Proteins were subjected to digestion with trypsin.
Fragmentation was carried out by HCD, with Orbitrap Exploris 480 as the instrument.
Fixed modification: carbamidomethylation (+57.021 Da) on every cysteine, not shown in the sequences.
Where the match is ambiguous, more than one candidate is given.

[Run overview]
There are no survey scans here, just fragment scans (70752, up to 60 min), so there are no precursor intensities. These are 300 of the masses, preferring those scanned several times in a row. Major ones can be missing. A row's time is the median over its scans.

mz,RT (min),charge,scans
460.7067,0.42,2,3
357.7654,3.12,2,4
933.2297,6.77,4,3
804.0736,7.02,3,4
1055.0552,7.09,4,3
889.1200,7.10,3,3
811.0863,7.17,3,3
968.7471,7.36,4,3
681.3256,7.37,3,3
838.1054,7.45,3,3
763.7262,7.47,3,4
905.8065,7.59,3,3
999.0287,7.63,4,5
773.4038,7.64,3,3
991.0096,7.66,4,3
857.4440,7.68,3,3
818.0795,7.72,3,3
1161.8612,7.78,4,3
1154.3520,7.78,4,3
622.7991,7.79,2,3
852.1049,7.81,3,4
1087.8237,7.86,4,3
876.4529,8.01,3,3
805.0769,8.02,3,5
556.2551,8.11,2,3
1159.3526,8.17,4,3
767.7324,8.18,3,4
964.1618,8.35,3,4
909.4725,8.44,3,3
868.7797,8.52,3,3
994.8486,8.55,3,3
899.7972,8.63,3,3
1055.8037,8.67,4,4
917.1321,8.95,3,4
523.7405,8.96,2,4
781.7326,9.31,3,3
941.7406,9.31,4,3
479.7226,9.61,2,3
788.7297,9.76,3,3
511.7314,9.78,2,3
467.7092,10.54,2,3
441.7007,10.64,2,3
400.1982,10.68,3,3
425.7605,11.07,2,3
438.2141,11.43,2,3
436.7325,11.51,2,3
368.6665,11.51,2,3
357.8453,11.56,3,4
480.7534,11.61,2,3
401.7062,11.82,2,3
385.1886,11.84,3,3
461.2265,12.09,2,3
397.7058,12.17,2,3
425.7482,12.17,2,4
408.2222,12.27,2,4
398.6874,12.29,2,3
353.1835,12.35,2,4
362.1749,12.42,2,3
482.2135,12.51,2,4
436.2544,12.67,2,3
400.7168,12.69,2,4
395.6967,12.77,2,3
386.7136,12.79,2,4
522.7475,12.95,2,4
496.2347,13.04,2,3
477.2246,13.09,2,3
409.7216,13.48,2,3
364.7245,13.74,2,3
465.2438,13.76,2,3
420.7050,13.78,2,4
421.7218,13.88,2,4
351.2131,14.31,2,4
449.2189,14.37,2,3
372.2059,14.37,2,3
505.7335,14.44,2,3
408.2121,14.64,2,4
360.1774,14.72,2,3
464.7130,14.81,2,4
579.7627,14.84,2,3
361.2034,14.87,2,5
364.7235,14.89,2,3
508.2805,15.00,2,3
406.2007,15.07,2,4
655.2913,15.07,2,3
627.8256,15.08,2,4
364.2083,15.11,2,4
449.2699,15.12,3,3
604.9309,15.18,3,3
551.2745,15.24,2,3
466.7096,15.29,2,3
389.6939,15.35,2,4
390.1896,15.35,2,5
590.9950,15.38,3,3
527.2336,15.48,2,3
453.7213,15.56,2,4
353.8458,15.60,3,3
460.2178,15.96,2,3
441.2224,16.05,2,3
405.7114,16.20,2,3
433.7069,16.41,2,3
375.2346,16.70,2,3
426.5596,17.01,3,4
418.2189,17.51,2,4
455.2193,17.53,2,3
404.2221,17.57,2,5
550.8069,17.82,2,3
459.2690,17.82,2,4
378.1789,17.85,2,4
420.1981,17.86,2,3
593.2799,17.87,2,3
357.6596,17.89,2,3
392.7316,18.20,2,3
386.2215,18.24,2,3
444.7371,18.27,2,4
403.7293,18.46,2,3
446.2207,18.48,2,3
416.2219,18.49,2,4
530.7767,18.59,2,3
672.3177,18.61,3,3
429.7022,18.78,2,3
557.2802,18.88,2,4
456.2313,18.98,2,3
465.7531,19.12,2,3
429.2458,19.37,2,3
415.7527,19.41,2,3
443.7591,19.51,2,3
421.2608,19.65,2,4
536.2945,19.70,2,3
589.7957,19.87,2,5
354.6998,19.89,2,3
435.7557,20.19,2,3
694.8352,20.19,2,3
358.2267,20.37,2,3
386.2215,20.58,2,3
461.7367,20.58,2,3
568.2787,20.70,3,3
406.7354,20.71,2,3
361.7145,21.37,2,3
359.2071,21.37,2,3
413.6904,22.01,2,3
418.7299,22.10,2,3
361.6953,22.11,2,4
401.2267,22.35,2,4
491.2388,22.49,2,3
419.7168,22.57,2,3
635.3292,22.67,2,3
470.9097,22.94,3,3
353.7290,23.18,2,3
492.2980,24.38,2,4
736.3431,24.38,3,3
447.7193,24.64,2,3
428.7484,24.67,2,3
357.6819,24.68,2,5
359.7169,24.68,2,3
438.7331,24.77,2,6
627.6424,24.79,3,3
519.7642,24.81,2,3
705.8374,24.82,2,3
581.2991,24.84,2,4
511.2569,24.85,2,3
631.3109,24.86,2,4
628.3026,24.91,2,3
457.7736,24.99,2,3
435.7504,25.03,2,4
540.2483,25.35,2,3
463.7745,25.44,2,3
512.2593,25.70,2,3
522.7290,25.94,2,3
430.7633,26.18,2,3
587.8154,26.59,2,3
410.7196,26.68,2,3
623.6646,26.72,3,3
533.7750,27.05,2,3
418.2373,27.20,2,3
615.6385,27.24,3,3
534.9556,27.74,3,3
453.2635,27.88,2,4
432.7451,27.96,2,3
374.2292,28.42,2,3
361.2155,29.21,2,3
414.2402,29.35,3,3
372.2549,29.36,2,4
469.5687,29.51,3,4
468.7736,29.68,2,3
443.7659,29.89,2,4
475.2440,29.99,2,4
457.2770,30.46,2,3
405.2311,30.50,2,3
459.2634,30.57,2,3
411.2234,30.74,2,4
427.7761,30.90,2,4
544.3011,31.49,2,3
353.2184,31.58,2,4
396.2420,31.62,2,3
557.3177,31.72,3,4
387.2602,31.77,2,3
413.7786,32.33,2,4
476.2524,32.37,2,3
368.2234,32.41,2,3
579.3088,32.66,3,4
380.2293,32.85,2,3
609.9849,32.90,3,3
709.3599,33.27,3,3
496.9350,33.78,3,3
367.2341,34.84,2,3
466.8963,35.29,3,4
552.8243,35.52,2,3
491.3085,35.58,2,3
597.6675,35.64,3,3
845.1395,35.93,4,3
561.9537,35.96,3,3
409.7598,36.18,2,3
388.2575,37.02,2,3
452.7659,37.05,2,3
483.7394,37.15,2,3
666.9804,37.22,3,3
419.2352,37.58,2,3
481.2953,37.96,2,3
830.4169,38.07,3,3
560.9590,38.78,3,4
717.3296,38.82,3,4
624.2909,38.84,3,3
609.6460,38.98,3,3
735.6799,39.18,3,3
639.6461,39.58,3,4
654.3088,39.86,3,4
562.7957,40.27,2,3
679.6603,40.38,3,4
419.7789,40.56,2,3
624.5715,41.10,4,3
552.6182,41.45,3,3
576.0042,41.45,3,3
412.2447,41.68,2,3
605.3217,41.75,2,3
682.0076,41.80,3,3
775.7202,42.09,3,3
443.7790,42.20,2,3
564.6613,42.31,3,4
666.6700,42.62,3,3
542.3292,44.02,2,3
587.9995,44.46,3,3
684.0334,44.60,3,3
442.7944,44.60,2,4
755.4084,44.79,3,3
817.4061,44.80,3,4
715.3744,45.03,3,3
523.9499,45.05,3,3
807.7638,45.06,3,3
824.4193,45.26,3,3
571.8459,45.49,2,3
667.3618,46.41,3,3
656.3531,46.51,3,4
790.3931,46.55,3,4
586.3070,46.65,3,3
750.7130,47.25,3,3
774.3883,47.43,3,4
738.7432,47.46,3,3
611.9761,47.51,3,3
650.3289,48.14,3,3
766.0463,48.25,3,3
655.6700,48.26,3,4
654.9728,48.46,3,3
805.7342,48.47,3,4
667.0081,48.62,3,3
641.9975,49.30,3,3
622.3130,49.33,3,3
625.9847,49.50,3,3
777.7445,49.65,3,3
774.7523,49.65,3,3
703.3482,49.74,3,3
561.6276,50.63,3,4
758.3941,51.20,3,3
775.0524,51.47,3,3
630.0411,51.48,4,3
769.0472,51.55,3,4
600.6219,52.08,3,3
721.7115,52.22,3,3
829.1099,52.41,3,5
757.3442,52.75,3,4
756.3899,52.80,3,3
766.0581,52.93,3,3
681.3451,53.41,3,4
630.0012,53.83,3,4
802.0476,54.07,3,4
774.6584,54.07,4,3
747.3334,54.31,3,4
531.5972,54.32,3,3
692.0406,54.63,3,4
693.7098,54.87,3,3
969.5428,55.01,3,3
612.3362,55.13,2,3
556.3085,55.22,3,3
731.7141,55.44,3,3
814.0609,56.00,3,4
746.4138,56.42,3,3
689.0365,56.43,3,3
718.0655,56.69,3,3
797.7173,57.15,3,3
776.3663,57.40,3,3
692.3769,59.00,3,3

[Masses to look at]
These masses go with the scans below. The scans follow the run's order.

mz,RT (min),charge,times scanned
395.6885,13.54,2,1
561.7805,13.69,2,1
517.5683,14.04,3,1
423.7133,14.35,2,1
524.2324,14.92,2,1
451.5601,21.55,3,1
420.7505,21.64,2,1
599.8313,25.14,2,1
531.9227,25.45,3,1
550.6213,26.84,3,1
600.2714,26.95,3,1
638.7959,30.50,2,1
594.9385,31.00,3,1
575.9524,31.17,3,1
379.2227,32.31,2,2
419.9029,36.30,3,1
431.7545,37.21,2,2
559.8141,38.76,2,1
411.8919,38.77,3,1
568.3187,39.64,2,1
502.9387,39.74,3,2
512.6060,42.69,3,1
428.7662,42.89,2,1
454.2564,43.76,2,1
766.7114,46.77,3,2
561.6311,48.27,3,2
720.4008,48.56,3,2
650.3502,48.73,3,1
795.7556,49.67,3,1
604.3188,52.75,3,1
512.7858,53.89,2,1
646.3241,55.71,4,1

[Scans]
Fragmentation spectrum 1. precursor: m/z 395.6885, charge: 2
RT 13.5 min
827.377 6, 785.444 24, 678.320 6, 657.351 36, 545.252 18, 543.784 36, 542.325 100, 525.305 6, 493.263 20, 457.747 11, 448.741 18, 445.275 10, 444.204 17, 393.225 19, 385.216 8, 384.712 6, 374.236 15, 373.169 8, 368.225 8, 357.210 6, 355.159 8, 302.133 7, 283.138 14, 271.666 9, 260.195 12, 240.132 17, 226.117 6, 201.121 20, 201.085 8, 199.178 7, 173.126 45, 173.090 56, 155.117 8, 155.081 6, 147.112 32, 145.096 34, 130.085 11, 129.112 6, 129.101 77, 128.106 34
Candidates, best first: no peptide assigned

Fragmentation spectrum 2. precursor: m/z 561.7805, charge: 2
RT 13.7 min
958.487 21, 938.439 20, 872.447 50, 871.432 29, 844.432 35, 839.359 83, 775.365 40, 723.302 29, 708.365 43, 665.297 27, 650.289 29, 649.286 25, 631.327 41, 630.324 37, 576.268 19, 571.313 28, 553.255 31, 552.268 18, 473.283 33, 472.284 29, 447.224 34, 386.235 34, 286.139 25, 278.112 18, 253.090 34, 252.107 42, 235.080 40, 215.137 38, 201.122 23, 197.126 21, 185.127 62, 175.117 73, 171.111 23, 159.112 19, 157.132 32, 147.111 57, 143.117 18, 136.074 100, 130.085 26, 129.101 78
Candidates, best first: {"LAVSSTM[Oxidation]GGGAR": "90%"}
Peak identities: a(2) (157.132); y(1) (175.117); b(2) (185.127); y(7) (665.297); y(9)-CH4SO (775.365); y(9) (839.359)

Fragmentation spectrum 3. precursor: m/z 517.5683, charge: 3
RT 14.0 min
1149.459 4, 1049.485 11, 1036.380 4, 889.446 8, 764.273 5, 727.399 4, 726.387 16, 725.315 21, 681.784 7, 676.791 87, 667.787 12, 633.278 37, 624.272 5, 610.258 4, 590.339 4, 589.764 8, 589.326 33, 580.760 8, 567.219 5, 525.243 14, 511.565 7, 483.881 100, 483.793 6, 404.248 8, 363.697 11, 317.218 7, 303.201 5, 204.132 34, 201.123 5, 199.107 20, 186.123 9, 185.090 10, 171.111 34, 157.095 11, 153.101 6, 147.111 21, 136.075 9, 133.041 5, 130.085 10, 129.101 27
Candidates, best first: {"TPSSECYHGQSLGK": "99%"}
Peak identities: y(1)-H2O (129.101); y(1)-NH3 (130.085); C(cam) immonium (133.041); Y immonium (136.075); y(1) (147.111); internal PS-CO (157.095); a(2) (171.111); internal PS (185.090); y(2)-H2O (186.123); b(2) (199.107); internal SL (201.123); y(2) (204.132); y(3) (317.218); y(7)(2+) (363.697); y(4) (404.248); y(13)(3+) (483.881); precursor-H2O(3+) (511.565); y(9)(2+) (525.243); y(10)-H2O(2+) (580.760); y(6) (589.326); y(10)(2+) (589.764); y(11)-H2O(2+) (624.272); y(11)(2+) (633.278); y(12)-H2O(2+) (667.787); y(12)(2+) (676.791); y(13)(2+) (725.315); y(7) (726.387); y(8) (889.446); y(9) (1049.485)

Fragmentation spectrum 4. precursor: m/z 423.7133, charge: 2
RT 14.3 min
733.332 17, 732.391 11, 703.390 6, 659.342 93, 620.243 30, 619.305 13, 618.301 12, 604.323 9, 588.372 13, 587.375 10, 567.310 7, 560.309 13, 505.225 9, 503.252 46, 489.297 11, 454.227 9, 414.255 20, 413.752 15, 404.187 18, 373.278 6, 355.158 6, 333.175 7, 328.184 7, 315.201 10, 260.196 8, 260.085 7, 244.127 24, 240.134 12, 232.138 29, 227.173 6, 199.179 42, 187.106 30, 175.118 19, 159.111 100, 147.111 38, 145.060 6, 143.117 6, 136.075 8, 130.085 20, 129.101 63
Candidates, best first: {"LLDGDADK": "98%"}
Peak identities: y(1)-H2O (129.101); y(1)-NH3 (130.085); y(1) (147.111); a(2) (199.179); b(2) (227.173); y(2)-H2O (244.127); y(3) (333.175); y(5) (505.225); y(6) (620.243); y(7) (733.332)

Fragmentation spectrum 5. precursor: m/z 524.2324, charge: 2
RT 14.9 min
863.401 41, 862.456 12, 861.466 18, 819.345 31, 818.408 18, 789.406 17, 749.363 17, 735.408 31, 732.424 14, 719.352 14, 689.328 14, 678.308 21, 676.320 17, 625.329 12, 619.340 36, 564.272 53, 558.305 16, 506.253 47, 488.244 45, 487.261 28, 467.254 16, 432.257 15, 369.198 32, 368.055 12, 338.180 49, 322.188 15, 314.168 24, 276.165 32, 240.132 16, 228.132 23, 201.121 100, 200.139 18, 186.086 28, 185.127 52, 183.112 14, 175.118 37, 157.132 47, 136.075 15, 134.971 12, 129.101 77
Candidates, best first: no reliable match

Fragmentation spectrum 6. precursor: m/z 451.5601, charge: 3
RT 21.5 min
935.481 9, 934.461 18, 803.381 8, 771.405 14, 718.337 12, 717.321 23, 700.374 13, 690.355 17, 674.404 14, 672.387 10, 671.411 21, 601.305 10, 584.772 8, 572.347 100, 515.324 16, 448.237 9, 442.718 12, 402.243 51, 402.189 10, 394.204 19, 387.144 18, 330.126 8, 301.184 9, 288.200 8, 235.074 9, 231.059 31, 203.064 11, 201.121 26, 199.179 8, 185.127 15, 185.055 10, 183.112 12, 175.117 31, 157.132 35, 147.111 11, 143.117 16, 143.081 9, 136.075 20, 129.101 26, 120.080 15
Candidates, best first: {"IASM[Oxidation]YAVYHGPK": "99%"}
Peak identities: y(1)-H2O (129.101); Y immonium (136.075); y(1) (147.111); a(2) (157.132); b(2) (185.127); y(3) (301.184); y(10)(2+) (584.772); y(5) (601.305); y(6) (700.374); y(7) (771.405); y(8) (934.461)

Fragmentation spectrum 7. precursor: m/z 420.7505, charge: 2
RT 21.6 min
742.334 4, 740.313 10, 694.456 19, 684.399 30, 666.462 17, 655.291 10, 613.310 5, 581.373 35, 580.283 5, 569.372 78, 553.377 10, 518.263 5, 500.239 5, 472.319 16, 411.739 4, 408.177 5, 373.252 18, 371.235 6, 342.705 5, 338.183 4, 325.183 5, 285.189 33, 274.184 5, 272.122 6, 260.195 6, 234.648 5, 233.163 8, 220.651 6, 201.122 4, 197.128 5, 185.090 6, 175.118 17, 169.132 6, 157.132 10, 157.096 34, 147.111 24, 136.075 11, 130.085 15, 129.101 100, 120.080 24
Candidates, best first: {"GVDPVVVR": "99%"}
Peak identities: a(2) (129.101); b(2) (157.096); internal PV-CO (169.132); y(1) (175.118); internal PV (197.128); b(3) (272.122); y(2) (274.184); y(5)(2+) (285.189); y(6)(2+) (342.705); y(3) (373.252); precursor-H2O(2+) (411.739); y(4) (472.319); y(5) (569.372); y(6) (684.399)

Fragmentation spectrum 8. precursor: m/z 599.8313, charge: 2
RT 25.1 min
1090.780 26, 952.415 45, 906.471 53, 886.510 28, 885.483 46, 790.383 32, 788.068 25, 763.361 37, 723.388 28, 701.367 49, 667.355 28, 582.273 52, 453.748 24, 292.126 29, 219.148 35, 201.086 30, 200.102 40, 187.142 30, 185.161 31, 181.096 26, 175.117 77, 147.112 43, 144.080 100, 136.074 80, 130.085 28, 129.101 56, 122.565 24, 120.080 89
Candidates, best first: no peptide assigned

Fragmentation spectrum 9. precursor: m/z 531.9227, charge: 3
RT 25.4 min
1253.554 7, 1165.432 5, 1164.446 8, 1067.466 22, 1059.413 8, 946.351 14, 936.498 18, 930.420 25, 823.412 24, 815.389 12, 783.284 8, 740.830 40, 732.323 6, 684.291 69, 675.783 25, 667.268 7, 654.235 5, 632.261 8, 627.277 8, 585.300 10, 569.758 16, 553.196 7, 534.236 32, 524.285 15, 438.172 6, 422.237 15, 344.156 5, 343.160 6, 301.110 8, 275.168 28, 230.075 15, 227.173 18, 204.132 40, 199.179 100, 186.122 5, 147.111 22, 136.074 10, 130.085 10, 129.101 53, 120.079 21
Candidates, best first: {"IINDAHDTEYFAGK": "99%"}
Peak identities: F immonium (120.079); y(1)-H2O (129.101); y(1)-NH3 (130.085); Y immonium (136.074); y(1) (147.111); y(2)-H2O (186.122); a(2) (199.179); y(2) (204.132); b(2) (227.173); internal ND (230.075); y(3) (275.168); internal NDA (301.110); internal IND (343.160); y(4) (422.237); internal NDAH (438.172); y(9)(2+) (534.236); y(10)(2+) (569.758); y(5) (585.300); y(11)(2+) (627.277); y(12)-NH3(2+) (675.783); y(12)(2+) (684.291); y(13)-NH3(2+) (732.323); y(13)(2+) (740.830); y(7) (815.389); y(8) (930.420); y(9) (1067.466); y(11) (1253.554)

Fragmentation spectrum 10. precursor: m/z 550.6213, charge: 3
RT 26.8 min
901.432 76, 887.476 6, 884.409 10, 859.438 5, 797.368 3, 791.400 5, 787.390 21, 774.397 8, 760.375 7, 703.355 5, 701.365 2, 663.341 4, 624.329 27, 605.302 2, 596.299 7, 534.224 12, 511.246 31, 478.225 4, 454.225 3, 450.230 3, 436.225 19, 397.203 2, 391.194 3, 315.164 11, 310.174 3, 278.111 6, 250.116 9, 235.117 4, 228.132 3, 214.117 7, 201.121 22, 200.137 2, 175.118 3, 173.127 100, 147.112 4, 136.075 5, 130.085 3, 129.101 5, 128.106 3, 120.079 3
Candidates, best first: {"HPSEVLQVGQEVEAK": "90%"}
Peak identities: y(1)-H2O (129.101); y(1)-NH3 (130.085); y(1) (147.112); y(2)-H2O (200.137); y(2)-NH3 (201.121); b(2) (235.117); b(6) (663.341); y(6) (703.355); y(7) (760.375); b(7) (791.400); y(8) (859.438)

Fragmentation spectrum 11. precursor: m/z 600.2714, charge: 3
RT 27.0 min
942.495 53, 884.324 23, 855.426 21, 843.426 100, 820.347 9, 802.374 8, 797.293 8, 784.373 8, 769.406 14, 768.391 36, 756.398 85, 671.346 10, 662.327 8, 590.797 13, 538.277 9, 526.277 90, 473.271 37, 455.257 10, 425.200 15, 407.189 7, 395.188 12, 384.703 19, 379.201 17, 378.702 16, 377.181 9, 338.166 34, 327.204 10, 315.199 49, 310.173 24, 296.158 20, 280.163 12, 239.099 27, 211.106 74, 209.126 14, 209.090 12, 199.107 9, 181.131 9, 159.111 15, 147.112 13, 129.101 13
Candidates, best first: {"MVGHITYLSDDSM[Oxidation]GEK": "90%"}
Peak identities: y(1)-H2O (129.101); y(1) (147.112); b(5) (538.277); b(7)-H2O (784.373); y(7) (797.293); y(8) (884.324)

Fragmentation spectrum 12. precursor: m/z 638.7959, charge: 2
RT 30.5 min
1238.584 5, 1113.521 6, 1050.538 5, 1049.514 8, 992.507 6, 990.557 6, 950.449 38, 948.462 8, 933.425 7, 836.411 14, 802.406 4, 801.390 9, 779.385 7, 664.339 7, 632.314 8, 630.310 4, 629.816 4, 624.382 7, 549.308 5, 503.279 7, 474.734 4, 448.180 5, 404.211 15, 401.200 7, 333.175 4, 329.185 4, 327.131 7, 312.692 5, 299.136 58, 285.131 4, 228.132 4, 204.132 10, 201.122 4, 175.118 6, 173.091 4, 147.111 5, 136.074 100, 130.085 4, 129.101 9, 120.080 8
Candidates, best first: {"YYNGFEVAEGK": "99%"}
Peak identities: F immonium (120.080); y(1)-H2O (129.101); y(1)-NH3 (130.085); Y immonium (136.074); y(1) (147.111); y(2) (204.132); a(2) (299.136); b(2) (327.131); y(3) (333.175); y(4) (404.211); internal NGFE (448.180); y(5) (503.279); y(6) (632.314); y(7) (779.385); y(8) (836.411); y(9)-NH3 (933.425); y(9) (950.449); y(10) (1113.521)

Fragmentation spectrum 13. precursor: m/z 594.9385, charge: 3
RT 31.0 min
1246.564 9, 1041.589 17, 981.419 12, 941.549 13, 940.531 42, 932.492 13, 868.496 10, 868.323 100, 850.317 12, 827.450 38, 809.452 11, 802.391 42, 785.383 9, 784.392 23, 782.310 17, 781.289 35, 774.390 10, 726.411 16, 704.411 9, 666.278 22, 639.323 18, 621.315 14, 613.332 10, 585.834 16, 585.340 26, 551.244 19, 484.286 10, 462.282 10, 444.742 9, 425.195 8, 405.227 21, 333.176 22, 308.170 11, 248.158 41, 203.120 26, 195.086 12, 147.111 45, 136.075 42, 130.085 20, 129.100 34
Compared with scan 11, this peptide measures about 16.00 Da lighter. Recurring here: that scan's y(1). Shifted by that mass: scan 11's y(7) to 781.289, y(8) to 868.323.
Candidates, best first: {"MVGHITYLSDDSMGEK": "99%"}
Peak identities: y(1)-H2O (129.100); y(1)-NH3 (130.085); Y immonium (136.075); y(1) (147.111); internal GH (195.086); a(2) (203.120); internal GHI (308.170); y(3) (333.176); b(4) (425.195); y(5) (551.244); b(6)-H2O (621.315); b(6) (639.323); y(6) (666.278); a(7) (774.390); y(7) (781.289); b(7)-H2O (784.392); b(7) (802.391); y(8)-H2O (850.317); y(8) (868.323); y(9) (981.419)
Another precursor seems to contribute: RVLDELTLTK, charge 2, m/z 594.35; its peaks: y(2) (248.158); b(4) (484.286); y(6) (704.411); b(6) (726.411); b(9) (1041.589)

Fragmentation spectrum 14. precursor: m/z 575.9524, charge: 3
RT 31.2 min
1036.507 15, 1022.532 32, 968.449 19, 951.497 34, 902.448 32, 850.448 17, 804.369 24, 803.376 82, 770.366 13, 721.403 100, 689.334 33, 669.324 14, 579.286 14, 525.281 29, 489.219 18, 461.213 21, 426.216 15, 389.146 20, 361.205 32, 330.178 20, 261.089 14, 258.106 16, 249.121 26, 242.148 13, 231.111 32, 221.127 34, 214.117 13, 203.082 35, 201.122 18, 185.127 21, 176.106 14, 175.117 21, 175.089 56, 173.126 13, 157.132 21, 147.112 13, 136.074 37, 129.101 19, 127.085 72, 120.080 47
Candidates, best first: {"AMMEQLATEPVVNRH": "99%"}
Peak identities: a(2) (175.089); b(2) (203.082); y(6)(2+) (361.205); internal MEQ (389.146); y(3) (426.216); y(4) (525.281); y(6) (721.403); y(7) (850.448); y(8) (951.497); y(9) (1022.532)

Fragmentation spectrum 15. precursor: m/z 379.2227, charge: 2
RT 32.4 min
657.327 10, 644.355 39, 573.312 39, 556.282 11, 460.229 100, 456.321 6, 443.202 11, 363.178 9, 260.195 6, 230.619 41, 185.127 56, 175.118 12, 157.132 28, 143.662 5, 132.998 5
Candidates, best first: {"LALPGMR": "99%"}
Peak identities: a(2) (157.132); y(1) (175.118); b(2) (185.127); y(4)(2+) (230.619); y(3) (363.178); y(4)-NH3 (443.202); y(4) (460.229); y(5)-NH3 (556.282); y(5) (573.312); y(6) (644.355)

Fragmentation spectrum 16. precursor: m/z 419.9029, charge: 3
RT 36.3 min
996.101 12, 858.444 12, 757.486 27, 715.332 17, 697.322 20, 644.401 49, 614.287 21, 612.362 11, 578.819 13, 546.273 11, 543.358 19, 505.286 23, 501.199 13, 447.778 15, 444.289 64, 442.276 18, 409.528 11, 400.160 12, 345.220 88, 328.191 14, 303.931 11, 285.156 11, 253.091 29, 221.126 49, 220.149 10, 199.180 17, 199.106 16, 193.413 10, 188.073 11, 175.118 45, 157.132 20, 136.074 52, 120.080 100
Candidates, best first: {"TFDHLTVVGLR": "99%"}
Peak identities: F immonium (120.080); y(1) (175.118); a(2) (221.126); internal DH (253.091); y(3)-NH3 (328.191); y(3) (345.220); internal FDH (400.160); y(4) (444.289); y(8)(2+) (447.778); b(4) (501.199); y(9)(2+) (505.286); y(5) (543.358); y(10)(2+) (578.819); b(5) (614.287); y(6) (644.401); b(6)-H2O (697.322); b(6) (715.332); y(7) (757.486)

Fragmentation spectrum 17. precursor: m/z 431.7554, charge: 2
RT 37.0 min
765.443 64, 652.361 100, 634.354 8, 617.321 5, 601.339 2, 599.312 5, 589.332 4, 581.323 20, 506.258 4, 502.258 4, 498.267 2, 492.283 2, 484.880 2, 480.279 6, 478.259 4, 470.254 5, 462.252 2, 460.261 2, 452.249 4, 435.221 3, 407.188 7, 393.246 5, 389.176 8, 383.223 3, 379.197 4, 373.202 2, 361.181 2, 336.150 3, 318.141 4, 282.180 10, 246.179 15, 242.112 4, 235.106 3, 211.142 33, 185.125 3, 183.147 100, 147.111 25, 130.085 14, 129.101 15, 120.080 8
Candidates, best first: {"PLATSFVK": "99%"}
Peak identities: F immonium (120.080); y(1)-H2O (129.101); y(1)-NH3 (130.085); y(1) (147.111); a(2) (183.147); internal LA (185.125); b(2) (211.142); internal SF (235.106); y(2) (246.179); b(3) (282.180); internal TSF-H2O (318.141); internal TSF (336.150); internal LATS (373.202); b(4) (383.223); y(3) (393.246); internal ATSF (407.188); internal TSFV (435.221); b(5)-H2O (452.249); b(5) (470.254); y(4) (480.279); y(5) (581.323); a(6) (589.332); b(6)-H2O (599.312); b(6) (617.321); y(6)-H2O (634.354); y(6) (652.361); y(7) (765.443)

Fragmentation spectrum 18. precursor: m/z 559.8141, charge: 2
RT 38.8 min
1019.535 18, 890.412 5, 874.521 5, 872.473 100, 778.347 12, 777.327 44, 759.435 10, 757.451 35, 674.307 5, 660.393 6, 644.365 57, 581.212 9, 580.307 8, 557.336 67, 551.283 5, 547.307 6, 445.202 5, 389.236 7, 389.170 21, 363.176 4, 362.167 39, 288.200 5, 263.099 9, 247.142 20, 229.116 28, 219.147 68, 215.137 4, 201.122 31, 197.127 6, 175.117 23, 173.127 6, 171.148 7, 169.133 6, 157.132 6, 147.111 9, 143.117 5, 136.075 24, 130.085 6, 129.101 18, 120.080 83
Candidates, best first: {"VFDLSPATIR": "99%"}
Peak identities: F immonium (120.080); internal LS-CO (173.127); y(1) (175.117); internal TI-H2O (197.127); internal LS (201.122); internal TI (215.137); a(2) (219.147); internal DL (229.116); b(2) (247.142); internal FD (263.099); y(2) (288.200); b(3) (362.167); y(5) (557.336); y(6) (644.365); y(7) (757.451); y(8) (872.473); y(9) (1019.535)

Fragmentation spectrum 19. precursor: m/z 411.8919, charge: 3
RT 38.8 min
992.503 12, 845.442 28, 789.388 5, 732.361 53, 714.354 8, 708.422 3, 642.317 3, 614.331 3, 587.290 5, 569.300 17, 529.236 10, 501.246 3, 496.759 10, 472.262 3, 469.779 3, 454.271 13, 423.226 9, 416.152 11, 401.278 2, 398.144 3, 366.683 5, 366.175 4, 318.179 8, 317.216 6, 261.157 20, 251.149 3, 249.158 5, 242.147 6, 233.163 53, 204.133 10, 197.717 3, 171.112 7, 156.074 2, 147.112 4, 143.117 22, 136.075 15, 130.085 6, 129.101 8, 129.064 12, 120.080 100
Candidates, best first: {"AGLFLYDHLGK": "99%"}
Peak identities: F immonium (120.080); b(2) (129.064); y(1)-H2O (129.101); y(1)-NH3 (130.085); Y immonium (136.075); internal GL-CO (143.117); y(1) (147.112); internal GL (171.112); y(2) (204.133); internal LF-CO (233.163); b(3) (242.147); internal HL (251.149); internal LF (261.157); y(3) (317.216); internal GLF (318.179); internal DHL (366.175); y(6)(2+) (366.683); internal YDH (416.152); y(7)(2+) (423.226); y(4) (454.271); y(8)(2+) (496.759); internal LYDH (529.236); y(5) (569.300); y(6)-H2O (714.354); y(6) (732.361); y(7) (845.442); y(8) (992.503)

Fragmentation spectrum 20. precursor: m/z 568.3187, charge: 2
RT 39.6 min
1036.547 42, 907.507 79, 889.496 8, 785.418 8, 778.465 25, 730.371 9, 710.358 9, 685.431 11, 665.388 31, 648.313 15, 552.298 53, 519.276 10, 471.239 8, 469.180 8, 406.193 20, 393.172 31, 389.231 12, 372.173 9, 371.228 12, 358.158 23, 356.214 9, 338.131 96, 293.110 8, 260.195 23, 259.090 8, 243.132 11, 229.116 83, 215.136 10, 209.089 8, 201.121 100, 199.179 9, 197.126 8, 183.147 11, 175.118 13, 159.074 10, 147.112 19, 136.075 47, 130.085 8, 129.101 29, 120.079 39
Candidates, best first: {"VEELIYELK": "99%"}
Peak identities: y(1)-H2O (129.101); y(1)-NH3 (130.085); Y immonium (136.075); y(1) (147.112); a(2) (201.121); internal EL-CO (215.136); b(2) (229.116); internal EL (243.132); internal EE (259.090); y(2) (260.195); internal YE (293.110); internal ELI (356.214); b(3) (358.158); y(3)-H2O (371.228); internal EEL (372.173); internal IYE (406.193); b(4) (471.239); internal ELIY (519.276); y(4) (552.298); y(5) (665.388); y(6) (778.465); y(7)-H2O (889.496); y(7) (907.507); y(8) (1036.547)

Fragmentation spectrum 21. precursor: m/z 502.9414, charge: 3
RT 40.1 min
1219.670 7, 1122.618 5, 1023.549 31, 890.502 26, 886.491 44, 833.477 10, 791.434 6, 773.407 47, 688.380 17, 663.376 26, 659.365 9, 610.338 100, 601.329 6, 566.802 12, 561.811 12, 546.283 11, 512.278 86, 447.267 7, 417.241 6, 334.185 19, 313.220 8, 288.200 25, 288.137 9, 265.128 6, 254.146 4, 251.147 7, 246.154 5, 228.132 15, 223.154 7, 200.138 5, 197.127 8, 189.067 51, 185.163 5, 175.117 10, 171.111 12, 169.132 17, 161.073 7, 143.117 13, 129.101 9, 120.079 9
Candidates, best first: {"MGVPVHINIEEIR": "99%"}
Peak identities: a(2) (161.073); internal VP-CO (169.132); y(1) (175.117); b(2) (189.067); internal VP (197.127); internal IN-CO (200.138); internal HI-CO (223.154); internal IN (228.132); internal HI (251.147); internal GVP (254.146); b(3) (288.137); y(2) (288.200); internal PVH (334.185); y(3) (417.241); internal PVHI (447.267); y(8)(2+) (512.278); y(4) (546.283); y(9)(2+) (561.811); y(10)-H2O(2+) (601.329); y(10)(2+) (610.338); y(5) (659.365); y(12)(2+) (688.380); y(6) (773.407); y(7) (886.491); y(8) (1023.549); y(9) (1122.618); y(10) (1219.670)

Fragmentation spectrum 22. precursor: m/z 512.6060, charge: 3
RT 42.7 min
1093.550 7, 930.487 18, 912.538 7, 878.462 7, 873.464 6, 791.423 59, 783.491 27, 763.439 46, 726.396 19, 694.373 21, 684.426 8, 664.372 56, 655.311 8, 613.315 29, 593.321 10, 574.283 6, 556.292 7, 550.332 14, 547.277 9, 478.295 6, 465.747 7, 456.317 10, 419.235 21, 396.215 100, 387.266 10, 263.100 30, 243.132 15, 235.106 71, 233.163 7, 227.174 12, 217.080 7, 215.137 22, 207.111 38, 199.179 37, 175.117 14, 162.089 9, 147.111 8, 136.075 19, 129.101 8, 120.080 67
Candidates, best first: {"ILTDYGFIGHPFR": "99%"}
Peak identities: F immonium (120.080); Y immonium (136.075); y(1) (175.117); a(2) (199.179); b(2) (227.174); y(3) (419.235); y(8)(2+) (465.747); y(9)(2+) (547.277); y(4) (556.292); y(5) (613.315); y(11)(2+) (655.311); y(6) (726.396); y(7) (873.464); y(8) (930.487); y(9) (1093.550)

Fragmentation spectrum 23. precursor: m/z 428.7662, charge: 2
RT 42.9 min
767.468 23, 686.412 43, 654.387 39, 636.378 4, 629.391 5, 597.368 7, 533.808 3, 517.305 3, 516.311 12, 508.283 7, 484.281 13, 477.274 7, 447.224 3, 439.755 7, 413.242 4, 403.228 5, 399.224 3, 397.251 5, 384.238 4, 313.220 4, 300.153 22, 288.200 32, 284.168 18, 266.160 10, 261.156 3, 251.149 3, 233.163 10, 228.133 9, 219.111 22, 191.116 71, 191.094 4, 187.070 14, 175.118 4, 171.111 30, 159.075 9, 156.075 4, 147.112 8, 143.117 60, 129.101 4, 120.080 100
Candidates, best first: {"GLGLLDIR": "99%"}
Peak identities: a(2) (143.117); b(2) (171.111); y(1) (175.118); b(3) (228.133); y(2) (288.200); internal GLLD (399.224); y(3) (403.228); y(4) (516.311); y(5) (629.391); y(6) (686.412)
Another precursor seems to contribute: AFLGELGLSLHK, charge 3, m/z 428.91; its peaks: y(1) (147.112); b(2) (219.111); y(2) (284.168); y(3) (397.251); y(4) (484.281); y(5) (597.368); y(6) (654.387); y(7) (767.468)

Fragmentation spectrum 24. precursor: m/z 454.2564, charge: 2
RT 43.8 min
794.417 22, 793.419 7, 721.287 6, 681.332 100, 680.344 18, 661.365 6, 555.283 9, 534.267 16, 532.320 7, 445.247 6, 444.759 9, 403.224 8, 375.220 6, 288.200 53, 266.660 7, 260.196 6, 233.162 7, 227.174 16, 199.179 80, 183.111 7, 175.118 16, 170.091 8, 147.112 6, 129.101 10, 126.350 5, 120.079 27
Candidates, best first: {"IIFMDLR": "99%"}
Peak identities: F immonium (120.079); y(1) (175.118); a(2) (199.179); b(2) (227.174); y(2) (288.200); y(3) (403.224); precursor-H2O(2+) (445.247); y(4) (534.267); y(5) (681.332); y(6) (794.417)

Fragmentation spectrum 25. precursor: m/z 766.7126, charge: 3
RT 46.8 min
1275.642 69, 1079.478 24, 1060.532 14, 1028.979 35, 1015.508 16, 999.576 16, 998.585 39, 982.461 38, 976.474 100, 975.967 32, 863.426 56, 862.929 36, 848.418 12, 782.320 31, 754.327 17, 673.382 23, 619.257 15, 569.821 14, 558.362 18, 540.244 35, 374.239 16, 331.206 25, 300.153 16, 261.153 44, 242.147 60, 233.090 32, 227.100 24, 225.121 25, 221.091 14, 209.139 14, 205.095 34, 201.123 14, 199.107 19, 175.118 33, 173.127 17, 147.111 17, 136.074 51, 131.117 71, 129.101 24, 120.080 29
Candidates, best first: none found

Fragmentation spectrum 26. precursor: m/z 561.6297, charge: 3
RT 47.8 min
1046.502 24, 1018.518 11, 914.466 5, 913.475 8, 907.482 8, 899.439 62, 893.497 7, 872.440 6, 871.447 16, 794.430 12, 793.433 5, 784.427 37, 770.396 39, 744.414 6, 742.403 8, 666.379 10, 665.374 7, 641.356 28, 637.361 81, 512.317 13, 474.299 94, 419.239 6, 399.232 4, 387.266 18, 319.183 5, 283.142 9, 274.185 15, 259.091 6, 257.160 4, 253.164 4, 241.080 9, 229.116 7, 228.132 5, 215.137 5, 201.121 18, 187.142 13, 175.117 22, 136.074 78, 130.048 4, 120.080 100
Candidates, best first: {"LRELEEEFYSLVR": "99%"}
Peak identities: F immonium (120.080); Y immonium (136.074); y(1) (175.117); internal SL (201.121); internal EE-H2O (241.080); b(2)-NH3 (253.164); y(2)-NH3 (257.160); internal EE (259.091); y(2) (274.185); y(5)(2+) (319.183); y(3) (387.266); b(3) (399.232); y(4) (474.299); b(4) (512.317); y(5) (637.361); b(5) (641.356); a(6) (742.403); b(6) (770.396); y(6) (784.427); a(7) (871.447); b(7) (899.439); y(7) (913.475); b(8) (1046.502)

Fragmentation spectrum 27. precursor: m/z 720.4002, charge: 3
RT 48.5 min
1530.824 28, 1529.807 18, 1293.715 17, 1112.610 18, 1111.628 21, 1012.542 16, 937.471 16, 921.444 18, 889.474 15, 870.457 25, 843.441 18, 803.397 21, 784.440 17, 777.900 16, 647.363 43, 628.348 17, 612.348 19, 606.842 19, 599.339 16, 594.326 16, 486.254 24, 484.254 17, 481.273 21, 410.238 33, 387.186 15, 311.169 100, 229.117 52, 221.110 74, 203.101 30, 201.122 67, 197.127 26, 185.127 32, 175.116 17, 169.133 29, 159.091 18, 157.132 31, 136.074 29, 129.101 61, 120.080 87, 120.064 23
Candidates, best first: {"VETGVLKPGMVVTFAPVNVTT": "90%"}
Peak identities: y(1) (120.064); F immonium (120.080); internal PV-CO (169.133); internal PV (197.127); a(2) (201.122); y(2)-H2O (203.101); y(2) (221.110); b(2) (229.117); internal PVN (311.169); b(4) (387.186); internal PVNV (410.238); internal PGMVV (484.254); b(5) (486.254); b(6) (599.339); b(13)-H2O(2+) (647.363); b(10) (1012.542); b(11) (1111.628); b(13)-H2O (1293.715); b(15) (1529.807)

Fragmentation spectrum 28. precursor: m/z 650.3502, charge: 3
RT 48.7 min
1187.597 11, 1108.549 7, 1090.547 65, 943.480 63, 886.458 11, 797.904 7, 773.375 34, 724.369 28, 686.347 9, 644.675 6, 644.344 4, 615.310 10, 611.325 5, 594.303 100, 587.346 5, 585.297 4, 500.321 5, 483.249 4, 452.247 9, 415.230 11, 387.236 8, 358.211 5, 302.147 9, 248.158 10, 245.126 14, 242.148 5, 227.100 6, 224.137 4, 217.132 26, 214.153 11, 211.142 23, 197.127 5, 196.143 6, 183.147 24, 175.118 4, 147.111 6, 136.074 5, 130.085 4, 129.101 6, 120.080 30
Candidates, best first: {"QIIFPEIDYDKIDALR": "90%"}
Peak identities: F immonium (120.080); Y immonium (136.074); y(1) (175.118); a(2) (214.153); b(2)-H2O (224.137); b(2) (242.148); internal IFP (358.211); y(5) (587.346); y(10)(2+) (611.325); precursor-H2O(3+) (644.344); precursor-NH3(3+) (644.675); y(12)(2+) (724.369); y(13)(2+) (797.904); y(9)-H2O (1090.547); y(9) (1108.549)

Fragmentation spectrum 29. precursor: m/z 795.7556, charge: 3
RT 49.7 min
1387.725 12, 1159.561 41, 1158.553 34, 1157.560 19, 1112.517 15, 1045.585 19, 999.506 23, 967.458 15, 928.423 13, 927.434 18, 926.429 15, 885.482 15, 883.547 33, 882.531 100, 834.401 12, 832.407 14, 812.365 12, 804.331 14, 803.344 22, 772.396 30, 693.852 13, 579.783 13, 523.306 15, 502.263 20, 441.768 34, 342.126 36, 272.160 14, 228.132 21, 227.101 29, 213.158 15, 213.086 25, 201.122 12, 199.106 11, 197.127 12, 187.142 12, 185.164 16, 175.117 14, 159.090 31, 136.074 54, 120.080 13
Candidates, best first: {"YPAGIAAQINPDEYPNIQAVLK": "60%", "anything else": "40%"}
Peak identities: Y immonium (136.074); internal PDE (342.126); y(8)(2+) (441.768); b(5) (502.263); y(9)(2+) (523.306); y(12)(2+) (693.852); b(8) (772.396); y(8) (882.531); b(9) (885.482); b(10) (999.506); y(9) (1045.585)

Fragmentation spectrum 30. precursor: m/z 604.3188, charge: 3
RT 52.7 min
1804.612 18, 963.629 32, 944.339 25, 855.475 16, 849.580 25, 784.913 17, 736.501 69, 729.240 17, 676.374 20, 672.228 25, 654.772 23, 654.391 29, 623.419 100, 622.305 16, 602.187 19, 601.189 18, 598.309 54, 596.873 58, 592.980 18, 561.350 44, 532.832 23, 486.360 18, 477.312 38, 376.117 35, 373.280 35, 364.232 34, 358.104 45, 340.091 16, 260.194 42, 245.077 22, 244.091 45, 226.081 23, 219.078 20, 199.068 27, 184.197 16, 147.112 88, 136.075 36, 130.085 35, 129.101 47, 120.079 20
Candidates, best first: {"QDMEDAGTNLIHIILK": "99%"}
Peak identities: y(1)-H2O (129.101); y(1)-NH3 (130.085); y(1) (147.112); b(2)-H2O (226.081); b(2) (244.091); internal ED (245.077); y(2) (260.194); b(3)-NH3 (358.104); internal LIH (364.232); y(3) (373.280); internal DME (376.117); internal LIHI (477.312); y(4) (486.360); y(10)(2+) (561.350); y(11)(2+) (596.873); precursor-H2O(3+) (598.309); b(5)-H2O (601.189); y(5) (623.419); b(12)-NH3(2+) (654.772); b(6)-H2O (672.228); b(7)-H2O (729.240); y(6) (736.501); y(7) (849.580); b(9)-H2O (944.339); y(8) (963.629)

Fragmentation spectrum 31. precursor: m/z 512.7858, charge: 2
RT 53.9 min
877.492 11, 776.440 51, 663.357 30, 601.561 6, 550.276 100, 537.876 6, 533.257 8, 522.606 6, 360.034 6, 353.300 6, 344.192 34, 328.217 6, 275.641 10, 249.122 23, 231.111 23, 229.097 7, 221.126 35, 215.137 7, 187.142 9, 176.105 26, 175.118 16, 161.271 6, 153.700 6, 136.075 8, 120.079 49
Candidates, best first: {"FTLLPMFR": "99%"}
Peak identities: F immonium (120.079); y(1) (175.118); internal TL-CO (187.142); internal TL (215.137); a(2) (221.126); internal PM (229.097); b(2)-H2O (231.111); b(2) (249.122); y(4)(2+) (275.641); b(3)-H2O (344.192); y(4)-NH3 (533.257); y(4) (550.276); y(5) (663.357); y(6) (776.440); y(7) (877.492)

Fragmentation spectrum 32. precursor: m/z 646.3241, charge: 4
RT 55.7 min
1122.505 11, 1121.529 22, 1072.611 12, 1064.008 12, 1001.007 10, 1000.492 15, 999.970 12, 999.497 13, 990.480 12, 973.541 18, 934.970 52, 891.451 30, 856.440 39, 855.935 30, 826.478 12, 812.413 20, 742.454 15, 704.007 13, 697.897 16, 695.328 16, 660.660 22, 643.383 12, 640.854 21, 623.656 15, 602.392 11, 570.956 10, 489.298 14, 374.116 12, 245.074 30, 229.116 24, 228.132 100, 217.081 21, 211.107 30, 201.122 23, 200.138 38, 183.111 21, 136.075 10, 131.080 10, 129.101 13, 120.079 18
Candidates, best first: {"LNLDEESASDDLHAVFSHLLQTK": "99%"}
Peak identities: F immonium (120.079); y(1)-H2O (129.101); a(2) (200.138); internal LD-CO (201.122); b(2)-NH3 (211.107); internal ES (217.081); b(2) (228.132); internal LD (229.116); internal DE (245.074); internal DEE (374.116); y(4) (489.298); y(15)(3+) (570.956); y(5) (602.392); y(17)(3+) (623.656); y(11)(2+) (640.854); y(14)(2+) (812.413); y(7) (826.478); y(15)(2+) (855.935); y(15)(2+) iso1 (856.440); y(16)(2+) (891.451); y(17)(2+) (934.970); y(8) (973.541); y(18)-H2O(2+) (990.480); y(18)(2+) (999.497); y(19)(2+) (1064.008); y(9) (1072.611); y(20)(2+) (1121.529)

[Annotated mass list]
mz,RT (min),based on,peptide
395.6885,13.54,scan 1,unknown
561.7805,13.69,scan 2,LAVSSTM[Oxidation]GGGAR
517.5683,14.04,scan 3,TPSSECYHGQSLGK
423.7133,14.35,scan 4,LLDGDADK
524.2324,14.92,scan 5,unknown
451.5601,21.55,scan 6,IASM[Oxidation]YAVYHGPK
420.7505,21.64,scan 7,GVDPVVVR
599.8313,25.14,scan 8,unknown
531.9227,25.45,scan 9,IINDAHDTEYFAGK
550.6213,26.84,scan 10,HPSEVLQVGQEVEAK
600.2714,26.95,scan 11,MVGHITYLSDDSM[Oxidation]GEK
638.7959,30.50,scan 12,YYNGFEVAEGK
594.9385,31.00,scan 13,MVGHITYLSDDSMGEK
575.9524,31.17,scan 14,AMMEQLATEPVVNRH
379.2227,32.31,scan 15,LALPGMR
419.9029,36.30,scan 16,TFDHLTVVGLR
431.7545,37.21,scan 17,PLATSFVK
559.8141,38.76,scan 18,VFDLSPATIR
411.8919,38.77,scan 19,AGLFLYDHLGK
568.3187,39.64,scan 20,VEELIYELK
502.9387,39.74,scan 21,MGVPVHINIEEIR
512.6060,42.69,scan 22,ILTDYGFIGHPFR
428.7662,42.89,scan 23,GLGLLDIR
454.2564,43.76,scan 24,IIFMDLR
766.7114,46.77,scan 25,unknown
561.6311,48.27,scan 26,LRELEEEFYSLVR
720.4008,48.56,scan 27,VETGVLKPGMVVTFAPVNVTT
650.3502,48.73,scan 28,QIIFPEIDYDKIDALR
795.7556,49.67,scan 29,YPAGIAAQINPDEYPNIQAVLK (uncertain)
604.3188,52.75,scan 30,QDMEDAGTNLIHIILK
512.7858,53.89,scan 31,FTLLPMFR
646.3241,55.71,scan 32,LNLDEESASDDLHAVFSHLLQTK